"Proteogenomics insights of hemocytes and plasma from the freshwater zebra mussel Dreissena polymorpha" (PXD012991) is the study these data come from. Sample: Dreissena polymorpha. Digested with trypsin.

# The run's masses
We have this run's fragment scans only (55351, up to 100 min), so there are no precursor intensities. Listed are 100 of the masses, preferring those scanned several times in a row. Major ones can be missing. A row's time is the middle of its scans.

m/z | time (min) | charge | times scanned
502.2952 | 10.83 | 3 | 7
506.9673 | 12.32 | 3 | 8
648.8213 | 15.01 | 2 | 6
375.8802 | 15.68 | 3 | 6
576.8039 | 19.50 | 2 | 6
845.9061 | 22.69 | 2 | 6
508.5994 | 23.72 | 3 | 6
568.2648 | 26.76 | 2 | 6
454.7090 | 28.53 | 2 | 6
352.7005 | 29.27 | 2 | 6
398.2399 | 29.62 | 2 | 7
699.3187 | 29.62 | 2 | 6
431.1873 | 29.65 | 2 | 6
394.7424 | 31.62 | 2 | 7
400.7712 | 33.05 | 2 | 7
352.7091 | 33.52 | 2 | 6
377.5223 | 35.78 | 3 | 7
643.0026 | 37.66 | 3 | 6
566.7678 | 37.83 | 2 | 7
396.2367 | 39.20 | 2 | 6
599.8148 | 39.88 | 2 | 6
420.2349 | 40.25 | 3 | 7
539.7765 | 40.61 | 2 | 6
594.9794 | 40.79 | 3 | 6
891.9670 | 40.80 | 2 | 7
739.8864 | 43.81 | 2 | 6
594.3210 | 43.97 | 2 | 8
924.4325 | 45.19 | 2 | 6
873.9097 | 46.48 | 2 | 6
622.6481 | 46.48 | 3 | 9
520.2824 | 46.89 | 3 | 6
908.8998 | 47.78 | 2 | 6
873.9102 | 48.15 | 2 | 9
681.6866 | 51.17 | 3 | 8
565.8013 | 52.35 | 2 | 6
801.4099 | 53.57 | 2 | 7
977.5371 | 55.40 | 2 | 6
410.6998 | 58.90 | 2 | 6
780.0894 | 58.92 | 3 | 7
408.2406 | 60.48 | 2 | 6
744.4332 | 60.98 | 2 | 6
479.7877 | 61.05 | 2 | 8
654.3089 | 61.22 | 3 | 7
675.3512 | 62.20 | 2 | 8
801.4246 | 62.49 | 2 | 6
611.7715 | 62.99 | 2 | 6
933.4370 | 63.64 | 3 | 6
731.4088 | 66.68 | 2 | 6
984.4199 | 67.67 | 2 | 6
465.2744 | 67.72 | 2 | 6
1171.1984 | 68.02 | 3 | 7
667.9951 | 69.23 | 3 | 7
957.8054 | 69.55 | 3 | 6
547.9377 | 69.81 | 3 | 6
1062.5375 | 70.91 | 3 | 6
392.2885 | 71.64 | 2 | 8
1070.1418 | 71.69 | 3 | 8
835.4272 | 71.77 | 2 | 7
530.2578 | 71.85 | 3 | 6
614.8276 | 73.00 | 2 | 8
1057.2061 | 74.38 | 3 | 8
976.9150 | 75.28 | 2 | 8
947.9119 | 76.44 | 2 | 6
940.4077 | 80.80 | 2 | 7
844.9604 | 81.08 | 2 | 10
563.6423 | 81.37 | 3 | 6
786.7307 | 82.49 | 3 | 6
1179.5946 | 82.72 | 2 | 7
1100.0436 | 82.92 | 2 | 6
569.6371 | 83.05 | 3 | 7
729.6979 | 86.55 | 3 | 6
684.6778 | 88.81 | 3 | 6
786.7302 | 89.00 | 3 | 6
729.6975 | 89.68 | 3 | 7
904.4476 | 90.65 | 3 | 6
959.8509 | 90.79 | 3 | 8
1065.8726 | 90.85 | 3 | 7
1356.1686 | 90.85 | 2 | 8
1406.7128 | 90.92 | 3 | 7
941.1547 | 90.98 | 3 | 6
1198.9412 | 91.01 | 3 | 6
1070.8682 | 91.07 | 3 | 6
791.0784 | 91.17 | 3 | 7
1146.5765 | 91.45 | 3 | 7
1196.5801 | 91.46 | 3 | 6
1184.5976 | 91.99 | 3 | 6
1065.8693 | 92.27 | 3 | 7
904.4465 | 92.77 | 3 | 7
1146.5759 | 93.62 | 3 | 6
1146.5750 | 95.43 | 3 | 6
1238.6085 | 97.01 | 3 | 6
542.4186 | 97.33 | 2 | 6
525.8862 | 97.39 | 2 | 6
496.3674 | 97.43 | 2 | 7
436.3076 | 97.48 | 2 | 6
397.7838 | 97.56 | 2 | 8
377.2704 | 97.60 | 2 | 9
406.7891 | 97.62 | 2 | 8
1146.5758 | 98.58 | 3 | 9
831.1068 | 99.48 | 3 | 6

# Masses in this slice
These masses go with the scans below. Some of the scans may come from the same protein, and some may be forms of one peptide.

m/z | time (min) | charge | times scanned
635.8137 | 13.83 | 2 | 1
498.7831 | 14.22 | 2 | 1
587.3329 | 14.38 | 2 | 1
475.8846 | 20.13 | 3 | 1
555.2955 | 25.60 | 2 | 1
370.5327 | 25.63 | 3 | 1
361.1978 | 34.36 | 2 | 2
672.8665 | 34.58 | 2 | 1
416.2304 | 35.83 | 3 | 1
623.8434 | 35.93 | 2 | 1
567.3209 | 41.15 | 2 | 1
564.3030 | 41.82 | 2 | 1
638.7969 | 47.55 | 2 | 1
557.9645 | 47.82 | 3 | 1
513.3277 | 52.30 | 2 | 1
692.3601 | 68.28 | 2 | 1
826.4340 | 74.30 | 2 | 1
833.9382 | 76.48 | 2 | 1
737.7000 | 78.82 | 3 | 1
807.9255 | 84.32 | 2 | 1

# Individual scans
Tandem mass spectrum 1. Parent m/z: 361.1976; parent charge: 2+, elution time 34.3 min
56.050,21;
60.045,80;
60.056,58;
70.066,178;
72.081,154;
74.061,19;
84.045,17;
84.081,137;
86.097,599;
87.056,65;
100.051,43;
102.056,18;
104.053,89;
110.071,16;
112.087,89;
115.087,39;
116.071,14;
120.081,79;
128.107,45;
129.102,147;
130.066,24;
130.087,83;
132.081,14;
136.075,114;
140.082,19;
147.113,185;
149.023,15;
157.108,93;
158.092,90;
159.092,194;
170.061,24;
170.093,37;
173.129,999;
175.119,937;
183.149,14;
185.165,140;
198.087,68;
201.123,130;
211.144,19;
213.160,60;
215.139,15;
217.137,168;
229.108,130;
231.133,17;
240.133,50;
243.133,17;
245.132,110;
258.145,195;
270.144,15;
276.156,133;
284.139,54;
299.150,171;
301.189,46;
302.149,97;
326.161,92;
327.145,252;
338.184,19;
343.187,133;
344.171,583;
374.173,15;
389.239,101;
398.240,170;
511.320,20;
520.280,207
Proposed peptides: unknown

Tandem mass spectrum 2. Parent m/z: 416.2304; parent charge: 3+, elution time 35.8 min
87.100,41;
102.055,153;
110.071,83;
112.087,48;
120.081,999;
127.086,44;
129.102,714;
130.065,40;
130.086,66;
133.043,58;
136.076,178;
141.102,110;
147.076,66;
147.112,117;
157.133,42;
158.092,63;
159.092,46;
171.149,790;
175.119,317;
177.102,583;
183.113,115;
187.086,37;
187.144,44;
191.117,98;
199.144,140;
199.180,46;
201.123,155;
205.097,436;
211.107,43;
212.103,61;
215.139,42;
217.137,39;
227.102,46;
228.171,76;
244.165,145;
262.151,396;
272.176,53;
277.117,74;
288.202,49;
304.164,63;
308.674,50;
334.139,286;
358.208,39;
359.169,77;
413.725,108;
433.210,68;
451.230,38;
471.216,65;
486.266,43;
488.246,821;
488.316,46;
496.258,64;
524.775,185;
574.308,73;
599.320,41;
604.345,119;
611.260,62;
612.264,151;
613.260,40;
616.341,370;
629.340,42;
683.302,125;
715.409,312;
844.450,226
Proposed peptides:
1. VVGFEVKPESR (confidence 99%)
From: Transmembrane 9 superfamily member (DPMN_057215, A0A9D4CU10)
Fragment annotation:
102.055,Imm-E
112.087,Imm-R-NH3
120.081,Imm-F
158.092,y1-NH3
171.149,a2
175.119,y1
177.102,GF-CO internal
199.144,b2
205.097,GF internal
227.102,PE internal
228.171,a3
262.151,y2
277.117,FE internal
304.164,VGF internal
308.674,y5 2+
334.139,GFE internal
358.208,y6 2+
413.725,y7-H2O 2+
433.210,VGFE internal
471.216,y4-NH3
488.246,y4
524.775,y9 2+
574.308,y10 2+
599.320,y5-NH3
616.341,y5
715.409,y6
844.450,y7

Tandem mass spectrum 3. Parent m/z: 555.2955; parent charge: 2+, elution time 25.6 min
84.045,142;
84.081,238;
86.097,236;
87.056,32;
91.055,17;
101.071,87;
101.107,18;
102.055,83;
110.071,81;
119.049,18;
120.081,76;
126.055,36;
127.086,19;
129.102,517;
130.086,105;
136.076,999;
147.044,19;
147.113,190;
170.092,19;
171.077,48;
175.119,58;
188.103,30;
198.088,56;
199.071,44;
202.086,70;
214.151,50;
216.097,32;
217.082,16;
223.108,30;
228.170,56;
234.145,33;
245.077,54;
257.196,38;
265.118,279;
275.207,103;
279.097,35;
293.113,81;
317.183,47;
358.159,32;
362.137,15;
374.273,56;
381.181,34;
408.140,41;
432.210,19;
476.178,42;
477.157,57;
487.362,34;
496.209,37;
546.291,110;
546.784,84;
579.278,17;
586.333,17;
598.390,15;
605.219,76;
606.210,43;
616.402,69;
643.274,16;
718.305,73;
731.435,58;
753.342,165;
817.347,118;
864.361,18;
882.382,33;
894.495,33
Proposed peptides:
1. QSYDEIVKK (confidence 99%)
From: Calpain catalytic domain-containing protein (DPMN_099114, A0A9D4LEW5)
Fragment annotation:
84.045,Imm-E-H2O
84.081,Imm-K-NH3
86.097,Imm-L/I
101.071,a1
101.107,Imm-K
102.055,Imm-E
129.102,y1-H2O
130.086,y1-NH3
136.076,Imm-Y
147.113,y1
188.103,a2
198.088,b2-H2O
199.071,b2-NH3
216.097,b2
217.082,DE-CO internal
228.170,VK internal
245.077,DE internal
257.196,y2-H2O
275.207,y2
279.097,YD internal
358.159,DEI internal
362.137,b3-NH3
374.273,y3
408.140,YDE internal
476.178,b4-H2O
477.157,b4-NH3
487.362,y4
546.291,precursor-H2O 2+
546.784,precursor-NH3 2+
598.390,y5-H2O
605.219,b5-H2O
606.210,b5-NH3
616.402,y5
718.305,b6-H2O
731.435,y6
894.495,y7

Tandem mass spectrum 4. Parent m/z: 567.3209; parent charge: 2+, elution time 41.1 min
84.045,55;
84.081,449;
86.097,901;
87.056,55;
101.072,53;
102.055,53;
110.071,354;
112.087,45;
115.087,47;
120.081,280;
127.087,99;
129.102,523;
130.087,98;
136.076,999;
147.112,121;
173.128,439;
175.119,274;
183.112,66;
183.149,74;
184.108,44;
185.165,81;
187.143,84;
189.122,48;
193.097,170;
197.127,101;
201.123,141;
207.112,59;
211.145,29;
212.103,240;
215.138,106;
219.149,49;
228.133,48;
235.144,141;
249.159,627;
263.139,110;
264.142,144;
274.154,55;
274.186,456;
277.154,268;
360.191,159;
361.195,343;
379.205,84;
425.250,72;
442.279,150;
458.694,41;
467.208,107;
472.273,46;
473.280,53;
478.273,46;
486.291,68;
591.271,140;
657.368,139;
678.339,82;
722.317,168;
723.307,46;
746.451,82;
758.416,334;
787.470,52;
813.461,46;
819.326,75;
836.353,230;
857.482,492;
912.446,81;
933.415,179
Proposed peptides:
1. YIVTSQPIGR (confidence 85%)
From: G protein-coupled receptor kinase (DPMN_067418, A0A9D3YZM2)
Fragment annotation:
84.045,Imm-Q-NH3
86.097,Imm-L/I
101.072,Imm-Q
112.087,Imm-R-NH3
136.076,Imm-Y
175.119,y1
249.159,a2
277.154,b2
425.250,y4-NH3
442.279,y4
657.368,y6
758.416,y7
857.482,y8

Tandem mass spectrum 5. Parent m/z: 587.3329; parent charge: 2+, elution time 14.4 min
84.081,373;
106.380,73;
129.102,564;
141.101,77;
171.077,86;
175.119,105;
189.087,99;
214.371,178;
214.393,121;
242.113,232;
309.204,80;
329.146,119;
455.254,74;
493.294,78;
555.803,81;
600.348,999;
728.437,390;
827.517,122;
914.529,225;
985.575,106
Proposed peptides:
1. STASVKPVTQR (confidence 99%)
From: Calpain catalytic domain-containing protein (DPMN_099114, A0A9D4LEW5)
Fragment annotation:
84.081,Imm-K-NH3
171.077,b2-H2O
175.119,y1
189.087,b2
242.113,b3-H2O
329.146,b4-H2O
493.294,y9 2+
600.348,y5
728.437,y6
827.517,y7
914.529,y8
985.575,y9

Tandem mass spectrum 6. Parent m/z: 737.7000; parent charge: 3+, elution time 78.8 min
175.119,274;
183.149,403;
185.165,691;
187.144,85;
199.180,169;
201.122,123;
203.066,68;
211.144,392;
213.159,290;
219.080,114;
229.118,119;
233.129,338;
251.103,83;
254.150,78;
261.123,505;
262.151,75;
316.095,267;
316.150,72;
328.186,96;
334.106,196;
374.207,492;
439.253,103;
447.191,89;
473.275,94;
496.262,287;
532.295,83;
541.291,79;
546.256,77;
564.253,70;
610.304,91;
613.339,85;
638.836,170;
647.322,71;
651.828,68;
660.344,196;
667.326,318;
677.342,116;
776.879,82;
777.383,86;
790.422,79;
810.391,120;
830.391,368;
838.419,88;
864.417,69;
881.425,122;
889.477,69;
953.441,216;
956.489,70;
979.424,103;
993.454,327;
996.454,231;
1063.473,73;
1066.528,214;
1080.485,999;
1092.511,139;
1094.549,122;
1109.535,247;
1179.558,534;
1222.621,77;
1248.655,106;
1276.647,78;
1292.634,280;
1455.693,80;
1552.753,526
Proposed peptides:
1. VLDSMLPYLVSYYGNPHSR (confidence 99%)
From: cysteine desulfurase (DPMN_070462, A0A9D3Z366)
Fragment annotation:
175.119,y1
183.149,LP-CO internal
185.165,a2
201.122,LD-CO internal
203.066,DS internal
211.144,LP internal
213.159,b2
219.080,SM internal
229.118,LD internal
233.129,PY-CO internal
251.103,SY internal
261.123,PY internal
262.151,y2
316.095,DSM-H2O internal
316.150,LDS internal
328.186,b3
334.106,DSM internal
374.207,LPY internal
447.191,LDSM internal
473.275,PYLV internal
496.262,y4
546.256,b5
610.304,y5
667.326,y6
776.879,y13 2+
777.383,y13 2+ M+1
830.391,y7
993.454,y8
1080.485,y9
1179.558,y10
1292.634,y11
1455.693,y12
1552.753,y13

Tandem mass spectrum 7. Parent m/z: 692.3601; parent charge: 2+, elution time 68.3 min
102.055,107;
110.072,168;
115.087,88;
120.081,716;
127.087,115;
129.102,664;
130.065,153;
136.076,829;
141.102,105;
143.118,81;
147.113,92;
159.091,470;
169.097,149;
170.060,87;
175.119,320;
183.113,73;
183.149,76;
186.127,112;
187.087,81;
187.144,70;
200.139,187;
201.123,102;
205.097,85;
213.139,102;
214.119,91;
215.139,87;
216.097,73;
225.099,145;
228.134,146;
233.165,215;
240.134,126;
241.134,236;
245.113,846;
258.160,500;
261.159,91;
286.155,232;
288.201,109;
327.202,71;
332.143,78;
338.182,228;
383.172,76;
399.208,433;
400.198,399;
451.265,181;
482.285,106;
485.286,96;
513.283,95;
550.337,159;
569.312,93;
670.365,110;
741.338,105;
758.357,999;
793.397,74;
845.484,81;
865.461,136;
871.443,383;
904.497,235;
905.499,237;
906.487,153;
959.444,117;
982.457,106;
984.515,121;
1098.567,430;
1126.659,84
Proposed peptides:
1. WVNILPFDHSR (confidence 99%)
From: Protein-tyrosine-phosphatase (DPMN_054881, A0A9D4CR81)
Fragment annotation:
110.072,Imm-H
120.081,Imm-F
159.091,Imm-W
175.119,y1
200.139,NI-CO internal
214.119,VN internal
225.099,HS internal
228.134,NI internal
258.160,a2
286.155,b2
327.202,VNI internal
383.172,b3-NH3
399.208,y3
400.198,b3
485.286,a4
513.283,b4
741.338,y6-NH3
758.357,y6
871.443,y7
1098.567,y9

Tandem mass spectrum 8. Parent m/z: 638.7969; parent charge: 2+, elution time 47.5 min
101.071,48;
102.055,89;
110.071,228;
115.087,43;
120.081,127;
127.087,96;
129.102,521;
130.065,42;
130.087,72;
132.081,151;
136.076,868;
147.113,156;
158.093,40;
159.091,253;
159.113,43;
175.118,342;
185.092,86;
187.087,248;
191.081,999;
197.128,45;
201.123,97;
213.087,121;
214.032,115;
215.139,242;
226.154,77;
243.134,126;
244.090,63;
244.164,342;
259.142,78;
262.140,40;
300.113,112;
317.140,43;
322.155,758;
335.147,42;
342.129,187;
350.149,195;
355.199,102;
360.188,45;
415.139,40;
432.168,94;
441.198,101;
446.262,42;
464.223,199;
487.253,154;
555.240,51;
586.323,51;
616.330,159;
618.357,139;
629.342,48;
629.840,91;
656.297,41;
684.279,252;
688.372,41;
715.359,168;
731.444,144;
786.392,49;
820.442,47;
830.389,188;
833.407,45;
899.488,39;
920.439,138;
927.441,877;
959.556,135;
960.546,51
Proposed peptides:
1. YWPDEVNEPK (confidence 99%)
From: Protein-tyrosine-phosphatase (DPMN_054881, A0A9D4CR81)
Fragment annotation:
102.055,Imm-E
129.102,y1-H2O
130.087,y1-NH3
136.076,Imm-Y
147.113,y1
159.091,Imm-W
185.092,PD-CO internal
213.087,PD internal
226.154,y2-H2O
244.090,NE internal
244.164,y2
322.155,a2
342.129,PDE internal
350.149,b2
355.199,y3-H2O
441.198,PDEV internal
464.223,y8 2+
487.253,y4
555.240,PDEVN internal
586.323,y5
684.279,PDEVNE internal
715.359,y6
830.389,y7
927.441,y8
Probable co-eluting peptide: C[Carbamidomethyl]RDIIGALTTR/2 at m/z 638.35, with y1 175.118, b2 317.140, b3 432.168, y6 618.357, y7 731.444, b7 786.392, y9 959.556

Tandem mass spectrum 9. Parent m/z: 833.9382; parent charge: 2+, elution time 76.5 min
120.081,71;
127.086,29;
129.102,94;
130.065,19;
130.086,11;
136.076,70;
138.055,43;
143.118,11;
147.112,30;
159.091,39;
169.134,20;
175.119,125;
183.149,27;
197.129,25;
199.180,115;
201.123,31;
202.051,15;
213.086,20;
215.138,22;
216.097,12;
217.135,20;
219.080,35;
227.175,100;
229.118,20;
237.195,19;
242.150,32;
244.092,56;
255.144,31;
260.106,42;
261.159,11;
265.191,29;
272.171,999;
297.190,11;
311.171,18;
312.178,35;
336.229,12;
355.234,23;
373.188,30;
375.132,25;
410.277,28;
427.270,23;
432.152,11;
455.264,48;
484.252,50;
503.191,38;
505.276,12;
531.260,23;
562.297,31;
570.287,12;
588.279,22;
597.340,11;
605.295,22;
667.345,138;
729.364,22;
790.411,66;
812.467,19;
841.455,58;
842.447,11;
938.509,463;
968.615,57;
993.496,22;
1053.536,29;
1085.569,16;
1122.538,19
Proposed peptides:
1. LLAGMQDPPFIPDPR (confidence 99%)
From: G protein-coupled receptor kinase (DPMN_067418, A0A9D3YZM2)
Fragment annotation:
120.081,Imm-F
175.119,y1
199.180,a2
213.086,DP internal
216.097,QD-CO internal
227.175,b2
242.150,LAG internal
244.092,QD internal
255.144,y2-NH3
260.106,MQ internal
261.159,FI internal
272.171,y2
355.234,b4
373.188,LAGM internal
375.132,MQD internal
432.152,GMQD internal
455.264,PPFI internal
484.252,y4
597.340,y5
667.345,PPFIPD internal
729.364,b7
841.455,y7
938.509,y8
1053.536,y9

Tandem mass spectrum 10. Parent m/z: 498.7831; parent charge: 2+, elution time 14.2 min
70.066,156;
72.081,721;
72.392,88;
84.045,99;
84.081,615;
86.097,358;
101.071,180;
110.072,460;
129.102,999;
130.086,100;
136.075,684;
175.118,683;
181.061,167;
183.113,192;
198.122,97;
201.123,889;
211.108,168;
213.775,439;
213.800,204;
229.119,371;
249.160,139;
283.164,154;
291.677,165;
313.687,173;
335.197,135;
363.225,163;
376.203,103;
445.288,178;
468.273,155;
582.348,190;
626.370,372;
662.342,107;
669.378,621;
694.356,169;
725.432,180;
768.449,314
Proposed peptides: no reliable match

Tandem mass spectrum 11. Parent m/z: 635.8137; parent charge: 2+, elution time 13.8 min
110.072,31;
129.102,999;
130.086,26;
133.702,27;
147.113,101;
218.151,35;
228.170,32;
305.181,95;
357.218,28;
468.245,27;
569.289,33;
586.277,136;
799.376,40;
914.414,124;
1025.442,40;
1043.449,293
Proposed peptides:
1. VKEDTETYSAK (confidence 99%)
From: G protein-coupled receptor kinase (DPMN_067418, A0A9D3YZM2)
Fragment annotation:
129.102,y1-H2O
130.086,y1-NH3
147.113,y1
218.151,y2
228.170,b2
305.181,y3
357.218,b3
468.245,y4
569.289,y5
586.277,y10 2+
799.376,y7
914.414,y8
1025.442,y9-H2O
1043.449,y9

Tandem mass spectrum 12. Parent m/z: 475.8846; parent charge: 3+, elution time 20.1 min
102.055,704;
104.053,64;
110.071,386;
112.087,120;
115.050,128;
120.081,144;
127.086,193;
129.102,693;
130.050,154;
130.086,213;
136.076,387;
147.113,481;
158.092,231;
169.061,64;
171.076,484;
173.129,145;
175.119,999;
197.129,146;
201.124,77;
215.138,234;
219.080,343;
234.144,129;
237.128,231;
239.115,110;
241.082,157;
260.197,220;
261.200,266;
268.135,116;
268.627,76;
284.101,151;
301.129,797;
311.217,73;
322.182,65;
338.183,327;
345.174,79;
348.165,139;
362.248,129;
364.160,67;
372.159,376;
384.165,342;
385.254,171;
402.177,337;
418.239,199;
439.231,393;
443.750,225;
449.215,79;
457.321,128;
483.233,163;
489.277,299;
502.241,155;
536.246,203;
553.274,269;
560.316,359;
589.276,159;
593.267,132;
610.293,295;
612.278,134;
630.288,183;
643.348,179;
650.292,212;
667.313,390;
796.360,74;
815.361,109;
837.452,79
Proposed peptides:
1. YHTVEEGGNTYR (confidence 99%)
From: Transmembrane 9 superfamily member (DPMN_057215, A0A9D4CU10)
Fragment annotation:
102.055,Imm-E
110.071,Imm-H
112.087,Imm-R-NH3
115.050,GG internal
136.076,Imm-Y
158.092,y1-NH3
173.129,TV-CO internal
175.119,y1
201.124,TV internal
239.115,HT internal
268.135,y4-H2O 2+
268.627,y4-NH3 2+
301.129,b2
338.183,y2
384.165,b3-H2O
402.177,b3
439.231,y3
483.233,b4-H2O
536.246,y4-NH3
553.274,y4
593.267,y5-NH3
610.293,y5
612.278,b5-H2O
630.288,b5
650.292,y6-NH3
667.313,y6
796.360,y7

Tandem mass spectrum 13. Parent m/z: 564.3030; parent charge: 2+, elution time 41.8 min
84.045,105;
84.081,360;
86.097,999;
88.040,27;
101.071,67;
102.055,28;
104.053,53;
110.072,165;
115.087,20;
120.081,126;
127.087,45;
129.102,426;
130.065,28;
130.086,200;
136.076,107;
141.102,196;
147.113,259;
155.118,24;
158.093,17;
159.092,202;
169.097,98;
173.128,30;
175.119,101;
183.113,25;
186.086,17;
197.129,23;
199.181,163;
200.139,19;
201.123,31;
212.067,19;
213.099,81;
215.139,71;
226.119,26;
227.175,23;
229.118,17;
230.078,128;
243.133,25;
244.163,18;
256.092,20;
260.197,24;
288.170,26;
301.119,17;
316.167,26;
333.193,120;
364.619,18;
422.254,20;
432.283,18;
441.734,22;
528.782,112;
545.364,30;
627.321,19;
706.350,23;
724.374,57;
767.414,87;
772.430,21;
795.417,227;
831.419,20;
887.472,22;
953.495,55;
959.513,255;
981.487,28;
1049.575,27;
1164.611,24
Proposed peptides:
1. APPRPFEWK (confidence 98%)
From: Calpain catalytic domain-containing protein (DPMN_099114, A0A9D4LEW5)
Fragment annotation:
84.045,Imm-E-H2O
84.081,Imm-K-NH3
102.055,Imm-E
120.081,Imm-F
129.102,y1-H2O
130.086,y1-NH3
141.102,a2
147.113,y1
159.092,Imm-W
169.097,b2
316.167,y2-NH3
333.193,y2
422.254,b4
528.782,y8 2+
627.321,PRPFE internal
706.350,y5
724.374,PPRPFE internal
795.417,b7
953.495,a8
959.513,y7
981.487,b8

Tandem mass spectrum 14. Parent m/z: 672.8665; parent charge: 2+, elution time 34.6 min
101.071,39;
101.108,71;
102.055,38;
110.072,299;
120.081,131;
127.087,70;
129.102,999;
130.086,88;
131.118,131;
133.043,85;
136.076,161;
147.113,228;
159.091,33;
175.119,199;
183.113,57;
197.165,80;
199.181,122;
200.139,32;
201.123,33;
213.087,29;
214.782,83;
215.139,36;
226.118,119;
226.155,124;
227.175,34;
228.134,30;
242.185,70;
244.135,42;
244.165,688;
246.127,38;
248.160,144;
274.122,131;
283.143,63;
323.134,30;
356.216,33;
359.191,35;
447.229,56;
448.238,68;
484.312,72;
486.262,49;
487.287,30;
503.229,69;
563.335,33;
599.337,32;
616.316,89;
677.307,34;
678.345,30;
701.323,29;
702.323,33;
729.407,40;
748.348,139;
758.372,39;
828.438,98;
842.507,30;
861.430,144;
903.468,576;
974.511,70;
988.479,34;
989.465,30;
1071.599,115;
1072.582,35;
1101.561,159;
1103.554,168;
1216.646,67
Proposed peptides:
1. IC[Carbamidomethyl]TQLLEKDPK (confidence 99%)
From: G protein-coupled receptor kinase (DPMN_067418, A0A9D3YZM2)
Fragment annotation:
101.071,Imm-Q
101.108,Imm-K
102.055,Imm-E
129.102,y1-H2O
130.086,y1-NH3
133.043,Imm-C(cam)
147.113,y1
226.155,y2-H2O
244.165,y2
246.127,a2
274.122,b2
356.216,LLE internal
359.191,y3
484.312,LLEK internal
487.287,y4
503.229,b4
616.316,b5
842.507,y7
1071.599,y9
1101.561,b9

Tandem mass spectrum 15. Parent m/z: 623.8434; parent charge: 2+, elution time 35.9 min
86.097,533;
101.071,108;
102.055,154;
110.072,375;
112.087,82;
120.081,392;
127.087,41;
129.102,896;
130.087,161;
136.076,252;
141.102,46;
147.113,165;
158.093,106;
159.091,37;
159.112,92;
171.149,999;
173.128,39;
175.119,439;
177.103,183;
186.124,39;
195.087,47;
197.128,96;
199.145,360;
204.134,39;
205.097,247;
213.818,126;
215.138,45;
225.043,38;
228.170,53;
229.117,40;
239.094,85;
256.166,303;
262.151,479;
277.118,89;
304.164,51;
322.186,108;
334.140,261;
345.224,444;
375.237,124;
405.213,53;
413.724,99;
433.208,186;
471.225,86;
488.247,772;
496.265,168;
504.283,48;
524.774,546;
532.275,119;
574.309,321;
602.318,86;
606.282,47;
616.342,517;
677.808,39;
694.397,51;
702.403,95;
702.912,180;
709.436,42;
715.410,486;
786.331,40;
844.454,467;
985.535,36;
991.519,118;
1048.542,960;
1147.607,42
Same neutral mass as scan 2, in a different charge state and at about the same time. Shared peaks include scan 2's y1, y2, y4, y5, y6, y7, y9 2+ and y10 2+.
Proposed peptides:
1. VVGFEVKPESR (confidence 99%)
From: Transmembrane 9 superfamily member (DPMN_057215, A0A9D4CU10)
Fragment annotation:
102.055,Imm-E
112.087,Imm-R-NH3
120.081,Imm-F
158.093,y1-NH3
171.149,a2
175.119,y1
177.103,GF-CO internal
199.145,b2
205.097,GF internal
228.170,a3
229.117,EV internal
256.166,b3
262.151,y2
277.118,FE internal
304.164,VGF internal
334.140,GFE internal
413.724,y7-H2O 2+
433.208,VGFE internal
471.225,y4-NH3
488.247,y4
496.265,y8 2+
504.283,a5
524.774,y9 2+
532.275,b5
574.309,y10 2+
616.342,y5
715.410,y6
844.454,y7
985.535,b9
991.519,y8
1048.542,y9
1147.607,y10

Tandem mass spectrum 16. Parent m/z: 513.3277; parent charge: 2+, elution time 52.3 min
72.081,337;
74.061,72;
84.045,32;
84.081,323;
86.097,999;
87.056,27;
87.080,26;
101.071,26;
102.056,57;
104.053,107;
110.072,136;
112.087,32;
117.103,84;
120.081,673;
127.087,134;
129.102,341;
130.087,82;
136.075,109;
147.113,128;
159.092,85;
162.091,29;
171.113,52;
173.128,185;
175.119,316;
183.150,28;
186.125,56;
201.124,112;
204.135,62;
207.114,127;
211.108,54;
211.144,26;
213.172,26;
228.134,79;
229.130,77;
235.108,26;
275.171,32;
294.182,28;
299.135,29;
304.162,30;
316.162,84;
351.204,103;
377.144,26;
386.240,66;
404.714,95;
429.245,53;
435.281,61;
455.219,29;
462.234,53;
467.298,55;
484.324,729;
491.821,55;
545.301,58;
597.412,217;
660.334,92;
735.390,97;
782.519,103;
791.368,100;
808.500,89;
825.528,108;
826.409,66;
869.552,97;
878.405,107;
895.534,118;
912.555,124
Proposed peptides:
1. ISGK[Carbamyl]IPLVR (confidence 90%)
From: Calpain catalytic domain-containing protein (DPMN_099114, A0A9D4LEW5)
Fragment annotation:
72.081,Imm-V
86.097,Imm-L/I
112.087,Imm-R-NH3
173.128,a2
175.119,y1
183.150,IP-CO internal
201.124,b2
211.144,IP internal
229.130,GK[Carbamyl] internal
316.162,SGK[Carbamyl] internal
429.245,b4
467.298,y4-NH3
484.324,y4
597.412,y5
808.500,y7-NH3
825.528,y7
895.534,y8-NH3
912.555,y8

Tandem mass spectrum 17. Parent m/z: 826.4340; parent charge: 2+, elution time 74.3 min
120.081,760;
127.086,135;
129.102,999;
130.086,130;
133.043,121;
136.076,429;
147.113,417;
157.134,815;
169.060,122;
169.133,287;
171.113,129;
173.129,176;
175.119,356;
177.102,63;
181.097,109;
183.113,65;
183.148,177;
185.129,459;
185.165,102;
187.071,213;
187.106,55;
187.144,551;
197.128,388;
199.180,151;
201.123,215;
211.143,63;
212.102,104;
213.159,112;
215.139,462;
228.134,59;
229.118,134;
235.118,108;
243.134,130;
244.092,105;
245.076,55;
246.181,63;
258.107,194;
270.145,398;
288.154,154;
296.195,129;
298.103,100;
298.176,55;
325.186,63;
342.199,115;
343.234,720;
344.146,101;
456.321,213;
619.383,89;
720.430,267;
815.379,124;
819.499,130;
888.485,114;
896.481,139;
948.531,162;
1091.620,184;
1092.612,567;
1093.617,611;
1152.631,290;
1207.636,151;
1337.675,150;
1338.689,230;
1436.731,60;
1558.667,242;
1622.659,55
Proposed peptides:
1. ALEGEGFEVTYLPVK (confidence 99%)
From: cysteine desulfurase (DPMN_070462, A0A9D3Z366)
Fragment annotation:
120.081,Imm-F
129.102,y1-H2O
130.086,y1-NH3
136.076,Imm-Y
147.113,y1
157.134,a2
185.129,b2
244.092,GEG internal
246.181,y2
343.234,y3
456.321,y4
619.383,y5
720.430,y6
819.499,y7
1152.631,y10
1338.689,y12

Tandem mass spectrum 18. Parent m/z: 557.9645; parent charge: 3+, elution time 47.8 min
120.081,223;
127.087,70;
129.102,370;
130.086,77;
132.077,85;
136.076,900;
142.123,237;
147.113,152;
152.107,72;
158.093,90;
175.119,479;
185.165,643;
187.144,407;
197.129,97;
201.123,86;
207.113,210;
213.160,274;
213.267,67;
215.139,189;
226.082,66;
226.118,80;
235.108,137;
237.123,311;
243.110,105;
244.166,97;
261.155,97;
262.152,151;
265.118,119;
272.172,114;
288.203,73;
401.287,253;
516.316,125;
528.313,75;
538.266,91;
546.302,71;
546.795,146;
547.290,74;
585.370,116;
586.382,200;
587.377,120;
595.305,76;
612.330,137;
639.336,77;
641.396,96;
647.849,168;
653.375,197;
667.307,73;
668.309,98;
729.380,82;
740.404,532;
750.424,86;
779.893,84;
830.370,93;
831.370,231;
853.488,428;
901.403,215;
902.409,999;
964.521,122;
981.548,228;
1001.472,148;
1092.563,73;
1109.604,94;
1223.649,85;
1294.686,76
Proposed peptides:
1. ITYANQQLSHDLIR (confidence 99%)
From: PH domain-containing protein (DPMN_093369, A0A9D4L416)
Fragment annotation:
136.076,Imm-Y
158.093,y1-NH3
175.119,y1
187.144,a2
197.129,b2-H2O
201.123,LS internal
207.113,YA-CO internal
215.139,b2
235.108,YA internal
237.123,TY-CO internal
243.110,NQ internal
265.118,TY internal
288.203,y2
401.287,y3
516.316,y4
546.302,y9-H2O 2+
546.795,y9-NH3 2+
612.330,y10 2+
639.336,y11-NH3 2+
647.849,y11 2+
653.375,y5
729.380,y12 2+
740.404,y6
853.488,y7
964.521,y8-NH3
981.548,y8
1109.604,y9
1223.649,y10
1294.686,y11

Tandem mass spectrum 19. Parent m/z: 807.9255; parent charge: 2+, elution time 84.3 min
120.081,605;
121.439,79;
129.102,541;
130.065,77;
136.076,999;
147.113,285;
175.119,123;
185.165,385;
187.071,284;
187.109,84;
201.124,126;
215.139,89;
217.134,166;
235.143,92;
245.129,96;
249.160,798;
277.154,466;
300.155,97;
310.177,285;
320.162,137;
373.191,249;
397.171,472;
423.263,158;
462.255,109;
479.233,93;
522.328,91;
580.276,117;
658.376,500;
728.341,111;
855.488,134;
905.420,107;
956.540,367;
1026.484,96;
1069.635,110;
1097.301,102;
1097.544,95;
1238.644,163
Proposed peptides:
1. EGLDMLTIGYVIYK (confidence 99%)
From: Calpain catalytic domain-containing protein (DPMN_099114, A0A9D4LEW5)
Fragment annotation:
129.102,y1-H2O
136.076,Imm-Y
147.113,y1
187.071,b2
300.155,b3
310.177,y2
320.162,GYV internal
397.171,b4-H2O
423.263,y3
522.328,y4
855.488,y7
956.540,y8
1069.635,y9

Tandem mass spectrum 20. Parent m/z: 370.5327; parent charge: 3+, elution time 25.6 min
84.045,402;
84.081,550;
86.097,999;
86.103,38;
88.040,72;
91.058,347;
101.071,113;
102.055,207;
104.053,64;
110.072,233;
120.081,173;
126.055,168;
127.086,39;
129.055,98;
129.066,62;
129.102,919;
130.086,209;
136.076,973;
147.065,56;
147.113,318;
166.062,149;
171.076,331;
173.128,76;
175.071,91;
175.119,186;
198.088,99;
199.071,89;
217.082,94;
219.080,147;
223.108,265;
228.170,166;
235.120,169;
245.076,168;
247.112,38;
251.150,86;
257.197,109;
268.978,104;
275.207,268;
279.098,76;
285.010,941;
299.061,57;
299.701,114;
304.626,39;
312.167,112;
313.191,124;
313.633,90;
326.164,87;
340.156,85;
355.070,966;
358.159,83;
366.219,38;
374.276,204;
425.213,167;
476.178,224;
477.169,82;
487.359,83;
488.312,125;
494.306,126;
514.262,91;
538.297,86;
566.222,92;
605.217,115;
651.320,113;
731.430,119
The same neutral mass as scan 3, in a different charge state and at about the same time. Shared peaks include that scan's y1, y2, y3, y4 and y6.
Proposed peptides:
1. QSYDEIVKK (confidence 99%)
From: Calpain catalytic domain-containing protein (DPMN_099114, A0A9D4LEW5)
Fragment annotation:
84.045,Imm-E-H2O
84.081,Imm-K-NH3
86.097,Imm-L/I
88.040,Imm-D
101.071,a1
102.055,Imm-E
129.102,y1-H2O
130.086,y1-NH3
136.076,Imm-Y
147.113,y1
198.088,b2-H2O
199.071,b2-NH3
257.197,y2-H2O
275.207,y2
299.701,y5-H2O 2+
358.159,DEI internal
366.219,y6 2+
374.276,y3
476.178,b4-H2O
487.359,y4
605.217,b5-H2O
731.430,y6

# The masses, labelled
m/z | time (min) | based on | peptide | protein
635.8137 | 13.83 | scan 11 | VKEDTETYSAK | G protein-coupled receptor kinase (A0A9D3YZM2)
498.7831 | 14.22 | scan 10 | no label | -
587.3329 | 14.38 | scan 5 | STASVKPVTQR | Calpain catalytic domain-containing protein (A0A9D4LEW5)
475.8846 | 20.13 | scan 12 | YHTVEEGGNTYR | Transmembrane 9 superfamily member (A0A9D4CU10)
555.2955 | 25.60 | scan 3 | QSYDEIVKK | Calpain catalytic domain-containing protein (A0A9D4LEW5)
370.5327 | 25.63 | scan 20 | QSYDEIVKK | Calpain catalytic domain-containing protein (A0A9D4LEW5)
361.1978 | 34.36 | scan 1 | no label | -
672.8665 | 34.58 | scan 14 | IC[Carbamidomethyl]TQLLEKDPK | G protein-coupled receptor kinase (A0A9D3YZM2)
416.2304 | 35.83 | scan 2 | VVGFEVKPESR | Transmembrane 9 superfamily member (A0A9D4CU10)
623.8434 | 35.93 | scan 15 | VVGFEVKPESR | Transmembrane 9 superfamily member (A0A9D4CU10)
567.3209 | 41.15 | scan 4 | YIVTSQPIGR | G protein-coupled receptor kinase (A0A9D3YZM2)
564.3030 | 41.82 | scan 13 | APPRPFEWK | Calpain catalytic domain-containing protein (A0A9D4LEW5)
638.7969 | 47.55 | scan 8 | YWPDEVNEPK | Protein-tyrosine-phosphatase (A0A9D4CR81)
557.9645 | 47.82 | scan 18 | ITYANQQLSHDLIR | PH domain-containing protein (A0A9D4L416)
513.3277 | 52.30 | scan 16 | ISGK[Carbamyl]IPLVR | Calpain catalytic domain-containing protein (A0A9D4LEW5)
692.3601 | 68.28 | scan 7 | WVNILPFDHSR | Protein-tyrosine-phosphatase (A0A9D4CR81)
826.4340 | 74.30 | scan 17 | ALEGEGFEVTYLPVK | cysteine desulfurase (A0A9D3Z366)
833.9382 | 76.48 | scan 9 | LLAGMQDPPFIPDPR | G protein-coupled receptor kinase (A0A9D3YZM2)
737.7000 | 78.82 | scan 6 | VLDSMLPYLVSYYGNPHSR | cysteine desulfurase (A0A9D3Z366)
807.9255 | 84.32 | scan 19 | EGLDMLTIGYVIYK | Calpain catalytic domain-containing protein (A0A9D4LEW5)

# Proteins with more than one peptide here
- Scans 2, 12 and 15: 2 peptides of Transmembrane 9 superfamily member (DPMN_057215, A0A9D4CU10). These scans cover residues 176-198 of its 280 residues.
- Scans 3, 5, 13, 16, 19 and 20: 5 peptides of Calpain catalytic domain-containing protein (DPMN_099114, A0A9D4LEW5). These scans cover residues 70-80, 102-110, 135-143, 345-353 and 495-508 of its 511 residues.
- Scans 4, 9, 11 and 14: 4 peptides of G protein-coupled receptor kinase (DPMN_067418, A0A9D3YZM2). These scans cover residues 55-64, 402-412, 420-430 and 457-471 of its 566 residues.
- Scans 6 and 17: 2 peptides of cysteine desulfurase (DPMN_070462, A0A9D3Z366). These scans cover residues 47-65 and 139-153 of its 431 residues.
- Scans 7 and 8: 2 peptides of Protein-tyrosine-phosphatase (DPMN_054881, A0A9D4CR81). These scans cover residues 972-982 and 1055-1064 of its 1093 residues.